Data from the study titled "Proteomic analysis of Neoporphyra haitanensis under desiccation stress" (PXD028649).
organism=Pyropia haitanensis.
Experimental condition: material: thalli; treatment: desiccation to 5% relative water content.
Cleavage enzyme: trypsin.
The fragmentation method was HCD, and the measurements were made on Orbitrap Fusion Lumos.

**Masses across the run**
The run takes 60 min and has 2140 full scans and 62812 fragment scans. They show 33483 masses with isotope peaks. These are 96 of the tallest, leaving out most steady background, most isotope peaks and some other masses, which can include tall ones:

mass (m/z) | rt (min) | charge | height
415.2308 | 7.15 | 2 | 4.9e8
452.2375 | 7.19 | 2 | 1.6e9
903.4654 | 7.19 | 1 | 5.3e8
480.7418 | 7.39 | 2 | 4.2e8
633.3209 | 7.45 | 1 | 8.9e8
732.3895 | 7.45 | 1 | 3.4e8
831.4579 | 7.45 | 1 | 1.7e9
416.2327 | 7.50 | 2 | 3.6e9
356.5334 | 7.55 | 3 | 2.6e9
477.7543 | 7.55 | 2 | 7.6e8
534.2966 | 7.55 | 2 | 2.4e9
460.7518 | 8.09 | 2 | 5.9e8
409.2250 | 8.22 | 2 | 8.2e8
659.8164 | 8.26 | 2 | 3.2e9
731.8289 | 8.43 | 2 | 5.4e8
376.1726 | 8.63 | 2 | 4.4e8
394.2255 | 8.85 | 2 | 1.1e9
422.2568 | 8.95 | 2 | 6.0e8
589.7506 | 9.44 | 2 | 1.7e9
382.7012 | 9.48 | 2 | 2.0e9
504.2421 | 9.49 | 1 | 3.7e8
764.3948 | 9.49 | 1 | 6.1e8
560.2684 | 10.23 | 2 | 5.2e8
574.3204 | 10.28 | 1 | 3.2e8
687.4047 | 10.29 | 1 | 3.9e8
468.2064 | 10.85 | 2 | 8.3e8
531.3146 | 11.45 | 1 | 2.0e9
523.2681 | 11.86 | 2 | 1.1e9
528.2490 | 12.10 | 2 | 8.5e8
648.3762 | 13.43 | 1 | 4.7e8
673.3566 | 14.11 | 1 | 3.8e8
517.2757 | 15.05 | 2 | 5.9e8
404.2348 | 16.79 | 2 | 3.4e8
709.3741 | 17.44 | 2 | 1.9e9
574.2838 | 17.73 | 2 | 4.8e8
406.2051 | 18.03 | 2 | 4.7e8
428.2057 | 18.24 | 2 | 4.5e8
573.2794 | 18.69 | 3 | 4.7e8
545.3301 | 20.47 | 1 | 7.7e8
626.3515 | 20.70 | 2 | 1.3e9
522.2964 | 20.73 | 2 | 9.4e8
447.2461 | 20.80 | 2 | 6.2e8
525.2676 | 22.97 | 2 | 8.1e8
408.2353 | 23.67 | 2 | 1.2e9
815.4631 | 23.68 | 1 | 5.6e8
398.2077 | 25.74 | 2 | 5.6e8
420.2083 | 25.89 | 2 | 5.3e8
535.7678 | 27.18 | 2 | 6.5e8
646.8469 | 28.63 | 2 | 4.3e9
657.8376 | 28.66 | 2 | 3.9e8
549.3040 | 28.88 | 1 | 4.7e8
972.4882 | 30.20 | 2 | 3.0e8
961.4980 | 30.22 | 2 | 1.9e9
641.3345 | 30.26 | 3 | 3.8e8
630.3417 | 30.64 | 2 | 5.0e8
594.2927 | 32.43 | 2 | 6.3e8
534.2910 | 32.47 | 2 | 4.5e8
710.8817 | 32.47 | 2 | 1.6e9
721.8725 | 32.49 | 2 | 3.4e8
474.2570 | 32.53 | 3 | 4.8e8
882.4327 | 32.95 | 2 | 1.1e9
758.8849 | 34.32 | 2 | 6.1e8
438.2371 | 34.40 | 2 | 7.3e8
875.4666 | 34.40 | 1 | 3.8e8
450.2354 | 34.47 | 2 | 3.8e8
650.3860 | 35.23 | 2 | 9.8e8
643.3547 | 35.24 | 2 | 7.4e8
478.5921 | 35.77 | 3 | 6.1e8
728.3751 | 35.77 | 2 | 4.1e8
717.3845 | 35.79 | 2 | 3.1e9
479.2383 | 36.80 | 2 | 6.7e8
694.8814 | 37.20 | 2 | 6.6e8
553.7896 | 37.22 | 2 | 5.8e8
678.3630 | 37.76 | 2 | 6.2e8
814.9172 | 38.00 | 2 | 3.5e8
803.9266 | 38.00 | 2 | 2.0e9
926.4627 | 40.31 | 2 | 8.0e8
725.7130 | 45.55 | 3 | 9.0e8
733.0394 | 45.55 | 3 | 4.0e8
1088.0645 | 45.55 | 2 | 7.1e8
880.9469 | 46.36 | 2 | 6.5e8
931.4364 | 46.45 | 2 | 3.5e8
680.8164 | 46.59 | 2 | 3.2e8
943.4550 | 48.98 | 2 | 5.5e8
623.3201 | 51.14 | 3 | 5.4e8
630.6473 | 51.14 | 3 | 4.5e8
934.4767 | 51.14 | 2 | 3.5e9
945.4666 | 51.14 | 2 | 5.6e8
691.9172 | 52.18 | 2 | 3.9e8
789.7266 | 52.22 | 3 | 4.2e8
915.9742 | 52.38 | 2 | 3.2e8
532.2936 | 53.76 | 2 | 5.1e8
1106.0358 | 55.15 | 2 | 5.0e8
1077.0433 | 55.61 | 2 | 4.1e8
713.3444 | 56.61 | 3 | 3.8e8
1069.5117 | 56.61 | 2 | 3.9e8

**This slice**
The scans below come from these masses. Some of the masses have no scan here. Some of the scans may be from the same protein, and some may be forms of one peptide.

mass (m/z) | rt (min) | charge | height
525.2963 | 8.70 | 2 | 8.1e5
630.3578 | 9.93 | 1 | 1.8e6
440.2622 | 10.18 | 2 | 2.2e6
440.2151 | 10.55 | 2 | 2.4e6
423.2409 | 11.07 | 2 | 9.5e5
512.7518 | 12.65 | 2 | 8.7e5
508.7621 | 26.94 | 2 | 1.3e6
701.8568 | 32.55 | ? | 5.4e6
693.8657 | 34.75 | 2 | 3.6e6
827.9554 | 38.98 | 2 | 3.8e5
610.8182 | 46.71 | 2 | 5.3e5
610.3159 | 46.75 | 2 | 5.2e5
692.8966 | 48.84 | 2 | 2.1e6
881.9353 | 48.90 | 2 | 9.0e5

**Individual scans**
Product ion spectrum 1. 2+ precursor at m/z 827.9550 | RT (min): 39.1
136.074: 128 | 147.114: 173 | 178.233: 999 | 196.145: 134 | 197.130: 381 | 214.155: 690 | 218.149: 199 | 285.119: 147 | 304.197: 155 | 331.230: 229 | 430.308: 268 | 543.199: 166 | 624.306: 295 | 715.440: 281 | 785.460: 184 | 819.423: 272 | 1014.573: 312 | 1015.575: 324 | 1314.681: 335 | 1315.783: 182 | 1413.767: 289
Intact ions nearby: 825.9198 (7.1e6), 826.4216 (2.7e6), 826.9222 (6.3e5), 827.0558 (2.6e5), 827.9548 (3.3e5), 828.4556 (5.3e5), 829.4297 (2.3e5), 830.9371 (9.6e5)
Proposed sequence: QIVDNAGLEGEVVLAK (0.99)
From: Uncharacterized protein (I4F81_008884, A0ACC3C8U4, Pyropia yezoensis)
Fragment matches: 147.11 y1; 214.16 a2; 218.15 y2; 331.23 y3; 430.31 y4; 624.31 b6-NH3; 715.44 y7; 1014.57 y10; 1015.58 y10 M+1; 1314.68 y13; 1413.77 y14

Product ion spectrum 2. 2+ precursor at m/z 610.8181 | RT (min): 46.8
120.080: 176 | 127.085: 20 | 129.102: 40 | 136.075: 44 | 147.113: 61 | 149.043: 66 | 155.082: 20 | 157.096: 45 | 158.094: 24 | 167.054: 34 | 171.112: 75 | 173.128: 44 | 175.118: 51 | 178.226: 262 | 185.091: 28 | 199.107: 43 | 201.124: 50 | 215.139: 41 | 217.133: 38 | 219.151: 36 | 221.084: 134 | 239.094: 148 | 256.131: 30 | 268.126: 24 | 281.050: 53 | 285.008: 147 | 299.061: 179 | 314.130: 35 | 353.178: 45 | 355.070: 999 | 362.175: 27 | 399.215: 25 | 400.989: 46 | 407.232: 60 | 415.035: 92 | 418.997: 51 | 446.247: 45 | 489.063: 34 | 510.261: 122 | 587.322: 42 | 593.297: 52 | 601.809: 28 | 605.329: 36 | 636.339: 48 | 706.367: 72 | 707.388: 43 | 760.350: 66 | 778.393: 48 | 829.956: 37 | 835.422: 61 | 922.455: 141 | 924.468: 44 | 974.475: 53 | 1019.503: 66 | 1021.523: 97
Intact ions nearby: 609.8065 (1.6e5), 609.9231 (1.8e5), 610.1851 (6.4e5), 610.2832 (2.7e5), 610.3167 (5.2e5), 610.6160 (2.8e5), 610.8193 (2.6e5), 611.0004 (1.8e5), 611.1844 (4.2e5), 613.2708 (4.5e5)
Proposed sequence: LSPSEISDMLK isolated at M+1 (0.99)
From: Uncharacterized protein (I4F81_006142, A0ACC3C0F8, Pyropia yezoensis)
Fragment matches: 129.10 y1-H2O; 147.11 y1; 173.13 a2; 201.12 b2; 510.26 y9++; 593.30 y5; 601.81 p-NH3++; 706.37 y6; 835.42 y7; 922.46 y8; 1019.50 y9

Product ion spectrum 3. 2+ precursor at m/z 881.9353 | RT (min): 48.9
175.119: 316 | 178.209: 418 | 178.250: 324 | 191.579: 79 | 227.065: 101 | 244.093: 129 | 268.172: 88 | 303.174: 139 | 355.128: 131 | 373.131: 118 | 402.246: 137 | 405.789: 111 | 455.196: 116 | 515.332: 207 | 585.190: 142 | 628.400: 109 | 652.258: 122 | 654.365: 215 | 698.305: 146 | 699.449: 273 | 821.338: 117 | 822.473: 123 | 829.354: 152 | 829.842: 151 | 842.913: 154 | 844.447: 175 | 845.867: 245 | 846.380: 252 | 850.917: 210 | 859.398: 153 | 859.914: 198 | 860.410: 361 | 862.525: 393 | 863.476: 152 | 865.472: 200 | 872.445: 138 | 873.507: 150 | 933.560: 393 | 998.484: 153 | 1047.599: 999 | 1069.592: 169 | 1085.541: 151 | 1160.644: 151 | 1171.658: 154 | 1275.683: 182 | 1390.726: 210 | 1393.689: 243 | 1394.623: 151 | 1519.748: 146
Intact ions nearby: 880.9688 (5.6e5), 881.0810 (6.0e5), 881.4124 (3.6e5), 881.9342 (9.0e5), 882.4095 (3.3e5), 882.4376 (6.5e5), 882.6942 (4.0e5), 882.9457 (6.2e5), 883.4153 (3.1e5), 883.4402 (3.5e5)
Proposed sequence: EDQDDINAYALLVQR (0.99)
From: Uncharacterized protein (I4F81_006697, A0ACC3C2W1, Pyropia yezoensis)
Fragment matches: 175.12 y1; 227.07 b2-H2O; 303.17 y2; 355.13 b3-H2O; 373.13 b3; 402.25 y3; 515.33 y4; 699.45 y6; 862.53 y7; 933.56 y8; 1047.60 y9; 1275.68 y11; 1390.73 y12

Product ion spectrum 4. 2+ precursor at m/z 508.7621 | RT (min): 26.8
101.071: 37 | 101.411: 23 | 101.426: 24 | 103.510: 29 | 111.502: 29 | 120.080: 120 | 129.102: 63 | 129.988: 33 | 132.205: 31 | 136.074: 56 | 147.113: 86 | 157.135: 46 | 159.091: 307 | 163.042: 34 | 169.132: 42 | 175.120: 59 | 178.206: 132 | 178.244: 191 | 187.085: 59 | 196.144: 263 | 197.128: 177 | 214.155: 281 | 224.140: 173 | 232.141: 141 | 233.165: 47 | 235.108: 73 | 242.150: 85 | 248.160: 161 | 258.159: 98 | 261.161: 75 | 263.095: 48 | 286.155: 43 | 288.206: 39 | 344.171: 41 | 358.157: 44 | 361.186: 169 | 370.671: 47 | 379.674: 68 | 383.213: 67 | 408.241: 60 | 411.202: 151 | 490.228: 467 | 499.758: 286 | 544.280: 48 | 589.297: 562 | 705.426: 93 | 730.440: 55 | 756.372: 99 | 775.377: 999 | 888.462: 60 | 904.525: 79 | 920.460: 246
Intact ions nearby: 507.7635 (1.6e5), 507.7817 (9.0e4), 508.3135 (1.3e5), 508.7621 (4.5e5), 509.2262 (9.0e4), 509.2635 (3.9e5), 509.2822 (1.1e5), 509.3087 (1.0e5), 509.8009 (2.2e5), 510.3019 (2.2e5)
Proposed sequence: QLWVEEGR (0.99)
From: Large ribosomal subunit protein bL21c (rpl21, M9PRZ0, Pyropia haitanensis)
Fragment matches: 101.07 a1; 159.09 imm(W); 175.12 y1; 214.16 a2; 224.14 b2-H2O; 232.14 y2; 242.15 b2; 258.16 internal WV-CO; 286.16 internal WV; 361.19 y3; 379.67 y6-NH3++; 411.20 b3-NH3; 490.23 y4; 499.76 p-H2O++; 589.30 y5; 775.38 y6; 888.46 y7

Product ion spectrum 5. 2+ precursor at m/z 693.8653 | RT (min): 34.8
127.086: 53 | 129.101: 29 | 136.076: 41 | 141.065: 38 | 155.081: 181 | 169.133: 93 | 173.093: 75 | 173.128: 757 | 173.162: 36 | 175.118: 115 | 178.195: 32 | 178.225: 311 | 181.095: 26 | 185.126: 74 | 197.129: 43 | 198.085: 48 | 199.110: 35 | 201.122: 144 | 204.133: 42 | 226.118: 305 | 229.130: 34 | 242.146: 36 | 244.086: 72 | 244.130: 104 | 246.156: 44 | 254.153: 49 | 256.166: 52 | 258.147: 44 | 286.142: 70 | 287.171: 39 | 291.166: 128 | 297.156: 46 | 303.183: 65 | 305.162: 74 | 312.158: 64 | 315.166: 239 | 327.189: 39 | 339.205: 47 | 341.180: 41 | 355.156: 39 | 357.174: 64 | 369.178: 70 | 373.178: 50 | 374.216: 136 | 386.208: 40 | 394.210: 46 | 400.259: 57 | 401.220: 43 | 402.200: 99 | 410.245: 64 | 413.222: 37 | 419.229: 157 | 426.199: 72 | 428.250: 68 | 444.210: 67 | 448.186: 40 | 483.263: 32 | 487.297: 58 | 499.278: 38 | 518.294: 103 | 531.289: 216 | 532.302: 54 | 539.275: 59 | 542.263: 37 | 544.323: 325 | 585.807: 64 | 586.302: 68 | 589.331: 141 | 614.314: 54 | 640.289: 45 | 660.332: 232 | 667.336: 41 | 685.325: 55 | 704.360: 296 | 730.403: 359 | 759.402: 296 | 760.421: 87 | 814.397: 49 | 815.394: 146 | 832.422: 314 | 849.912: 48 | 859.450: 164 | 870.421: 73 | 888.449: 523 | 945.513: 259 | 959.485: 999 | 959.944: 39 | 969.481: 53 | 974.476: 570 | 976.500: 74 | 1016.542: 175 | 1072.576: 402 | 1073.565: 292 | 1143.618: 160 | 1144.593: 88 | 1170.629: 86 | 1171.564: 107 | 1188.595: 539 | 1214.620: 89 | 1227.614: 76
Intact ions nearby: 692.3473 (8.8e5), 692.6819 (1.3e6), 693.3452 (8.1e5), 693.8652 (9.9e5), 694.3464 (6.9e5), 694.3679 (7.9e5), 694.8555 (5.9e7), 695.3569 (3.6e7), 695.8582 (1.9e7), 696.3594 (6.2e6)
Proposed sequence: ATAALAEVEGEVAR (0.99)
From: Uncharacterized protein (I4F81_006697, A0ACC3C2W1, Pyropia yezoensis)
Fragment matches: 155.08 b2-H2O; 173.09 b2; 175.12 y1; 226.12 b3-H2O; 229.13 y2-NH3; 244.13 b3; 246.16 y2; 256.17 internal AAL; 286.14 internal VEG; 287.17 a4; 297.16 b4-H2O; 315.17 b4; 400.26 a5; 410.25 b5-H2O; 428.25 b5; 499.28 b6; 531.29 y5; 660.33 y6; 759.40 y7; 870.42 y8-H2O; 888.45 y8; 959.49 y9; 1072.58 y10; 1143.62 y11; 1214.62 y12
Probably mixed in: SIGDALQDAVQSGK (2+, m/z 694.86): 201.12 b2; 204.13 y2; 258.15 b3; 291.17 y3; 444.21 b5; 518.29 y5; 589.33 y6; 704.36 y7; 832.42 y8; 1016.54 y10; 1188.60 y12

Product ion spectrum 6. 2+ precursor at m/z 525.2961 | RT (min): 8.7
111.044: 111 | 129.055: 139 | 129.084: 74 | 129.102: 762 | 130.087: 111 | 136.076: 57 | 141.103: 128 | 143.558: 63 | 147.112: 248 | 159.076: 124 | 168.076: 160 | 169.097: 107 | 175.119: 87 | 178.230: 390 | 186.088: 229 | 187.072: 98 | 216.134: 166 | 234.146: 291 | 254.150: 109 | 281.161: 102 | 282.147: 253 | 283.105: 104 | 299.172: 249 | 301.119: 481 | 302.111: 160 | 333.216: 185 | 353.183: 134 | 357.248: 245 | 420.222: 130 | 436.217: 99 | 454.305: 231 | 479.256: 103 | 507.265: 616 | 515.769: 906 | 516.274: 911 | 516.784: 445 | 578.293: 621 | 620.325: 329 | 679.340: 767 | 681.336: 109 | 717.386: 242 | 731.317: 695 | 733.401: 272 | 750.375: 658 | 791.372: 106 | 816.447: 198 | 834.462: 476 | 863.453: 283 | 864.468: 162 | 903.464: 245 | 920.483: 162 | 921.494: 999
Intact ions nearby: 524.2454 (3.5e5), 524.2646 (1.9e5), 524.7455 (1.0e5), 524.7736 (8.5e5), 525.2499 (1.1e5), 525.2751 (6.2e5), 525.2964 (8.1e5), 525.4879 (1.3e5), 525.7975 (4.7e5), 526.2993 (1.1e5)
Proposed sequence: KSTLTADVSK (0.99)
From: Uncharacterized protein (I4F81_006697, A0ACC3C2W1, Pyropia yezoensis)
Fragment matches: 129.10 y1-H2O; 130.09 y1-NH3; 147.11 y1; 216.13 b2; 234.15 y2; 299.17 b3-H2O; 333.22 y3; 516.78 p-NH3++; 620.33 y6; 717.39 b7; 733.40 y7; 816.45 b8; 834.46 y8; 903.46 b9; 921.49 y9
Probably mixed in: QGLATASTGSR (2+, m/z 524.77): 175.12 y1; 186.09 b2; 420.22 y4; 578.29 y6; 679.34 y7; 750.38 y8; 863.45 y9; 920.48 y10

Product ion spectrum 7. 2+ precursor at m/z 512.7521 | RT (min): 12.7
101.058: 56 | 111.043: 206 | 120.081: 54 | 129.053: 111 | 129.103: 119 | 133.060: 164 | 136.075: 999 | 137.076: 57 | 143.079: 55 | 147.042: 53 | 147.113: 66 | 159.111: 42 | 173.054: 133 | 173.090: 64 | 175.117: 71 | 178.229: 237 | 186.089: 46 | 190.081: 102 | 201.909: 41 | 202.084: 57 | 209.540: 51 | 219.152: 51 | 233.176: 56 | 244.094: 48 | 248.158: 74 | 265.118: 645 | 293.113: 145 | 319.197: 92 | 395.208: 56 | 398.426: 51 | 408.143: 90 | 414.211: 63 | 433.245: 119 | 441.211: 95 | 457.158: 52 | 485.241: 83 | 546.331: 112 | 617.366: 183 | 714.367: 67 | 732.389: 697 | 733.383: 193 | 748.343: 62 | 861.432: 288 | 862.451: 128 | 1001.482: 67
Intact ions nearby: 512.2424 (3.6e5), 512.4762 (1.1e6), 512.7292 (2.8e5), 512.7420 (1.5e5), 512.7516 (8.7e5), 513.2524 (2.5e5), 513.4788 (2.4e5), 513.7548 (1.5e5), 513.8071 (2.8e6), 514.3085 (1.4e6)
Proposed sequence: YEDALNATK (0.99)
From: Uncharacterized protein (I4F81_008884, A0ACC3C8U4, Pyropia yezoensis)
Fragment matches: 129.10 y1-H2O; 136.08 imm(Y); 147.11 y1; 186.09 internal NA; 248.16 y2; 265.12 a2; 293.11 b2; 319.20 y3; 408.14 b3; 433.25 y4; 546.33 y5; 617.37 y6; 714.37 y7-H2O; 732.39 y7; 861.43 y8

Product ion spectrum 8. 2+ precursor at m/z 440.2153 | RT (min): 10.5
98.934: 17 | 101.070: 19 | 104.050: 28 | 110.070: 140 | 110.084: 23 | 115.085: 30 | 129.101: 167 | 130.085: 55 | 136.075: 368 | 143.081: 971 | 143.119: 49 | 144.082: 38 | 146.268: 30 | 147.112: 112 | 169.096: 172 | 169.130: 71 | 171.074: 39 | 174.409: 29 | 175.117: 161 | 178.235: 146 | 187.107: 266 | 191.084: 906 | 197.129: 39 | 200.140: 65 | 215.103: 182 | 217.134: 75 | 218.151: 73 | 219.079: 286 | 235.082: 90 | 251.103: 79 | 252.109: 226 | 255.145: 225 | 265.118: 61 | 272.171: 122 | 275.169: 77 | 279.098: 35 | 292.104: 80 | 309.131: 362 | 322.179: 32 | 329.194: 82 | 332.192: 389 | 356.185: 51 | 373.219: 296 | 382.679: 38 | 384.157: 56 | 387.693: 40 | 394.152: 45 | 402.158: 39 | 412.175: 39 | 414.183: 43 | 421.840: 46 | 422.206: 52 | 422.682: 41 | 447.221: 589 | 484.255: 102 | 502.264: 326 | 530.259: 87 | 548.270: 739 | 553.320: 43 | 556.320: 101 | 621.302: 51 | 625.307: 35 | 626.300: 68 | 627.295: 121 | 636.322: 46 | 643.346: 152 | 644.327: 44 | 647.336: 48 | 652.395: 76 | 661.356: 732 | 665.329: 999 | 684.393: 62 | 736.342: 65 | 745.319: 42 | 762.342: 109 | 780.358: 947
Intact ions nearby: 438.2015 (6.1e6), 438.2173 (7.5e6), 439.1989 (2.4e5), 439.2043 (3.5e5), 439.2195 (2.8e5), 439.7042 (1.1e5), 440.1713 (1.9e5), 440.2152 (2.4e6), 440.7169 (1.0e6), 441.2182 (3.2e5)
Proposed sequence: SMLTN[Deamidated]GGAK (0.99)
From: Small ribosomal subunit protein bS6c (rps6, M9PR07, Pyropia haitanensis)
Fragment matches: 104.05 imm(M); 129.10 y1-H2O; 130.09 y1-NH3; 147.11 y1; 191.08 a2; 200.14 y2-H2O; 218.15 y2; 219.08 b2; 275.17 y3; 322.18 y7-H2O++; 332.19 y4; 387.69 y8-H2O++; 447.22 y5; 530.26 y6-H2O; 548.27 y6; 643.35 y7-H2O; 644.33 y7-NH3; 661.36 y7

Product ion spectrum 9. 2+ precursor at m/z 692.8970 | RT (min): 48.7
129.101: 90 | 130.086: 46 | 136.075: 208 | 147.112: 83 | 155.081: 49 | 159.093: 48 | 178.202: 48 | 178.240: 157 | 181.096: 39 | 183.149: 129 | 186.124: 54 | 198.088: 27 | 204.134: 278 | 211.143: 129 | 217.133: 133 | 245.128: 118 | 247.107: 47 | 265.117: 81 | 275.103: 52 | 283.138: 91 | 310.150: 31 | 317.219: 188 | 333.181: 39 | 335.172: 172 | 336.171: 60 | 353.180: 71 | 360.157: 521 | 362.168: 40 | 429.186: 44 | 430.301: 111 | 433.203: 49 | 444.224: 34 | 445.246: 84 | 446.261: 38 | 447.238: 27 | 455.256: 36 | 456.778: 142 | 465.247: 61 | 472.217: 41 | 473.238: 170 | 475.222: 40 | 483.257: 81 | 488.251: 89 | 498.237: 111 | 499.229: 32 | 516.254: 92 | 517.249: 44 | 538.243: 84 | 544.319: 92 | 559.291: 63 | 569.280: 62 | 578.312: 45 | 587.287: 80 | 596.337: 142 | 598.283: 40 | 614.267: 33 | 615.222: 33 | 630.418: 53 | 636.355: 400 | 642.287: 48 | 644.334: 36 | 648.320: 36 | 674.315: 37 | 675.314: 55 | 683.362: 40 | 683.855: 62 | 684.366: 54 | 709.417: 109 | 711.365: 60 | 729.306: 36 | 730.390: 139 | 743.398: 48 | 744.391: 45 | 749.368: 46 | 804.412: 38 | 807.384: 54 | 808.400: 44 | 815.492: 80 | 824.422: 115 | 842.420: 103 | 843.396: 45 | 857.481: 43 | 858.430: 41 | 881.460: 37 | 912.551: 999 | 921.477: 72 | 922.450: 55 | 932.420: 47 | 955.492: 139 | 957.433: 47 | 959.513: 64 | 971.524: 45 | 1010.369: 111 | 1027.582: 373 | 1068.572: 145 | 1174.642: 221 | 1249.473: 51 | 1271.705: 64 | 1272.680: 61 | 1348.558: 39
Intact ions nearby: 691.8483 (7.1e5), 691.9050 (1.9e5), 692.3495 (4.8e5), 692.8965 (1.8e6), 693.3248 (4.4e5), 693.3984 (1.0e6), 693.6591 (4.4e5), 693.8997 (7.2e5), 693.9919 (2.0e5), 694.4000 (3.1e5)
Proposed sequence: IPFDPGQSIILGK (0.99)
From: Large ribosomal subunit protein bL21c (rpl21, M9PRZ0, Pyropia haitanensis)
Fragment matches: 129.10 y1-H2O; 130.09 y1-NH3; 147.11 y1; 155.08 internal PG; 183.15 a2; 186.12 y2-H2O; 204.13 y2; 211.14 b2; 217.13 internal PF-CO; 245.13 internal PF; 283.14 internal PGQ; 317.22 y3; 360.16 internal PFD; 430.30 y4; 445.25 a4; 456.78 y9++; 473.24 b4; 483.26 internal PGQSI; 596.34 internal PGQSII; 630.42 y6; 636.36 y12++; 642.29 internal PFDPGQ; 815.49 y8; 842.42 b8; 912.55 y9; 955.49 b9; 1027.58 y10; 1068.57 b10; 1174.64 y11; 1271.71 y12

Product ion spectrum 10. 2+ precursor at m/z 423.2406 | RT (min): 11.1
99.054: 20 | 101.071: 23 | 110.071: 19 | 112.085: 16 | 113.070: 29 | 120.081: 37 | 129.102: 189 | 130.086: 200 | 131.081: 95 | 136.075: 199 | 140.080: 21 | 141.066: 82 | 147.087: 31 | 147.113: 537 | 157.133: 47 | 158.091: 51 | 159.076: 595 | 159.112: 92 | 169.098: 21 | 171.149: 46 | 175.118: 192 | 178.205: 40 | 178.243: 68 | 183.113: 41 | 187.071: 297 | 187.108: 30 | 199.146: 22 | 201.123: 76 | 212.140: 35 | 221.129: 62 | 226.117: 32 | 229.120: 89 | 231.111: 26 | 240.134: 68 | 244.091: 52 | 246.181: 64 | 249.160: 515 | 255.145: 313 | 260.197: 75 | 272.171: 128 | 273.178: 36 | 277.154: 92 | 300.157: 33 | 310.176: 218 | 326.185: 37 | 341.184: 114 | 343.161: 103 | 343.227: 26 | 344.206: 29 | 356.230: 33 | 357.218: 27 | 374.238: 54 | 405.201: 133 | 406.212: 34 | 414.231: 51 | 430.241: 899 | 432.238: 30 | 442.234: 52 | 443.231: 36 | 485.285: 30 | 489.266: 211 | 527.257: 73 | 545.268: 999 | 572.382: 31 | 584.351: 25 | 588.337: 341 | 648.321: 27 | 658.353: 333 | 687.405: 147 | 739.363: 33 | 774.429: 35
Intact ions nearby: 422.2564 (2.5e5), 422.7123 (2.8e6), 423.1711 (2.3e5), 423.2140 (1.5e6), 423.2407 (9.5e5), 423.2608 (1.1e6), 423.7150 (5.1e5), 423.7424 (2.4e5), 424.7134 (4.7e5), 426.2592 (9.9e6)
Proposed sequence: ASVVDQVK (0.99)
From: Uncharacterized protein (I4F81_006142, A0ACC3C0F8, Pyropia yezoensis)
Fragment matches: 101.07 imm(Q); 129.10 y1-H2O; 130.09 y1-NH3; 131.08 a2; 141.07 b2-H2O; 147.11 y1; 159.08 b2; 240.13 b3-H2O; 246.18 y2; 343.16 internal VDQ; 344.21 y6++; 356.23 y3-H2O; 357.22 b4; 374.24 y3; 414.23 p-H2O++; 489.27 y4; 588.34 y5; 687.41 y6; 774.43 y7

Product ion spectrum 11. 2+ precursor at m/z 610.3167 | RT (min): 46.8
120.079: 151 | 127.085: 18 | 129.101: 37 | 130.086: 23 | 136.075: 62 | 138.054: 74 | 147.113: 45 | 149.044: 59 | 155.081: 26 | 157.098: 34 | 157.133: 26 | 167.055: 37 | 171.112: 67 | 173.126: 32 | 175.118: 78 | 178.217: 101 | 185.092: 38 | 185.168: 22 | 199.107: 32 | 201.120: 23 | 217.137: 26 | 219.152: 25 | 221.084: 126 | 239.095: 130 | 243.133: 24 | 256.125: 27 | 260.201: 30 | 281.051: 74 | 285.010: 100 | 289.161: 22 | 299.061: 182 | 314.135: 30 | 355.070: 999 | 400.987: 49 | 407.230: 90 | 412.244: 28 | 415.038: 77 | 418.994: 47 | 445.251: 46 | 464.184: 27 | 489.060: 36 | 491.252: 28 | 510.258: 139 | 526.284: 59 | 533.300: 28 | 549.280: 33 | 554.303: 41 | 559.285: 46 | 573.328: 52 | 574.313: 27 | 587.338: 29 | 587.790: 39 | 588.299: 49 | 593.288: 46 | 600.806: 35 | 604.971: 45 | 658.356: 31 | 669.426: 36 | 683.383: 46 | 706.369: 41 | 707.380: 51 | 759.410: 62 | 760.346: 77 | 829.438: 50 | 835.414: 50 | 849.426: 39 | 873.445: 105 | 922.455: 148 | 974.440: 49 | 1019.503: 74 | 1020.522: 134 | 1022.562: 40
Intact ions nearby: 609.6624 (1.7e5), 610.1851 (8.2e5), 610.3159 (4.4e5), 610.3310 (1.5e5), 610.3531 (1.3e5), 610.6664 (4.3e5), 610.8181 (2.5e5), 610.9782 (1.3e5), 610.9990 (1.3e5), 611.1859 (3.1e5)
Proposed sequence: LSPSEISDMLK (0.90)
From: Uncharacterized protein (I4F81_006142, A0ACC3C0F8, Pyropia yezoensis)
Fragment matches: 129.10 y1-H2O; 130.09 y1-NH3; 147.11 y1; 173.13 a2; 201.12 b2; 260.20 y2; 510.26 y9++; 593.29 y5; 706.37 y6; 835.41 y7; 922.46 y8; 1019.50 y9

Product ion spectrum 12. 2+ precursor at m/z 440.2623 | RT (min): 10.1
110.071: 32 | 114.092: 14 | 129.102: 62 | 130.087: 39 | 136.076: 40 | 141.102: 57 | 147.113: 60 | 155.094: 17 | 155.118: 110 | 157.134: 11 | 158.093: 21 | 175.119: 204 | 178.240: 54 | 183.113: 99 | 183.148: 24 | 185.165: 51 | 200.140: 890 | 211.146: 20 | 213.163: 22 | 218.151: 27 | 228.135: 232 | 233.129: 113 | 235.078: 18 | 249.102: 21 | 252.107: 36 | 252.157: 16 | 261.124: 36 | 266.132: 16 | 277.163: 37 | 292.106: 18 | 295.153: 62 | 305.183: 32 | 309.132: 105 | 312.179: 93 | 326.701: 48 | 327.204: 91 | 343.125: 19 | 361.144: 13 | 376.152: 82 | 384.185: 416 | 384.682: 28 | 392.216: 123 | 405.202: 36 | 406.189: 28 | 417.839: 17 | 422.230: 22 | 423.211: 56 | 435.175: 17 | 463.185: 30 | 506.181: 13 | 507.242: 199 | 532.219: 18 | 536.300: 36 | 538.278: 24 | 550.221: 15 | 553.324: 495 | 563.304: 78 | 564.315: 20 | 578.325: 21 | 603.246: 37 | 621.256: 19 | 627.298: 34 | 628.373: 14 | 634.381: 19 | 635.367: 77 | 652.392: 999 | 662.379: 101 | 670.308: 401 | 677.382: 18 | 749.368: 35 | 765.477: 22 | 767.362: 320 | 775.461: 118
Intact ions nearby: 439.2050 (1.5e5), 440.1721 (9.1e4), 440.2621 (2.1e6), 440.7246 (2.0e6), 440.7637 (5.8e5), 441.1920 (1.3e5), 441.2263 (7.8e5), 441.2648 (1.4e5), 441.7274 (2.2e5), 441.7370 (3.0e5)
Proposed sequence: NIVLQHR (0.98)
From: Small ribosomal subunit protein bS6c (rps6, M9PR07, Pyropia haitanensis)
Fragment matches: 110.07 imm(H); 158.09 y1-NH3; 175.12 y1; 185.17 internal IV-CO; 200.14 a2; 213.16 internal IV; 228.14 b2; 277.16 y4++; 295.15 y2-NH3; 312.18 y2; 326.70 y5++; 327.20 b3; 422.23 y3-H2O; 423.21 y3-NH3; 536.30 y4-NH3; 553.32 y4; 635.37 y5-NH3; 652.39 y5; 765.48 y6

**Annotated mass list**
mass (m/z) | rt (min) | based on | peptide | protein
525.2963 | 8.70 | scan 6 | KSTLTADVSK | Uncharacterized protein (A0ACC3C2W1)
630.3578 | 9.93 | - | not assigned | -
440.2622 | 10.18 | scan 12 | NIVLQHR | rps6
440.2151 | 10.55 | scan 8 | SMLTN[Deamidated]GGAK | rps6
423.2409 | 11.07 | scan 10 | ASVVDQVK | Uncharacterized protein (A0ACC3C0F8)
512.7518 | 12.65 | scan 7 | YEDALNATK | Uncharacterized protein (A0ACC3C8U4)
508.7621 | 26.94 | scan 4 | QLWVEEGR | rpl21
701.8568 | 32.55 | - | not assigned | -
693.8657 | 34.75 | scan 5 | ATAALAEVEGEVAR | Uncharacterized protein (A0ACC3C2W1)
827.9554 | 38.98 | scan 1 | QIVDNAGLEGEVVLAK | Uncharacterized protein (A0ACC3C8U4)
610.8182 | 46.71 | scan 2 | LSPSEISDMLK isolated at M+1 | Uncharacterized protein (A0ACC3C0F8)
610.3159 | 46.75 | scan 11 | LSPSEISDMLK | Uncharacterized protein (A0ACC3C0F8)
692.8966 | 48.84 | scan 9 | IPFDPGQSIILGK | rpl21
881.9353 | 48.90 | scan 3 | EDQDDINAYALLVQR | Uncharacterized protein (A0ACC3C2W1)

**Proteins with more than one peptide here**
- Scans 1 and 7: 2 peptides of Uncharacterized protein (I4F81_008884, A0ACC3C8U4, Pyropia yezoensis). These scans cover residues 453-461 and 511-526 of its 602 residues.
- Scans 2, 10 and 11: 2 peptides of Uncharacterized protein (I4F81_006142, A0ACC3C0F8, Pyropia yezoensis). These scans cover residues 268-275 and 357-367 of its 614 residues.
- Scans 3, 5 and 6: 3 peptides of Uncharacterized protein (I4F81_006697, A0ACC3C2W1, Pyropia yezoensis). These scans cover residues 16-30 and 88-111 of its 131 residues.
- Scans 4 and 9: 2 peptides of Large ribosomal subunit protein bL21c (rpl21, M9PRZ0, Pyropia haitanensis). These scans cover residues 12-19 and 26-38 of its 104 residues.
- Scans 8 and 12: 2 peptides of Small ribosomal subunit protein bS6c (rps6, M9PR07, Pyropia haitanensis). These scans cover residues 39-54 of its 112 residues.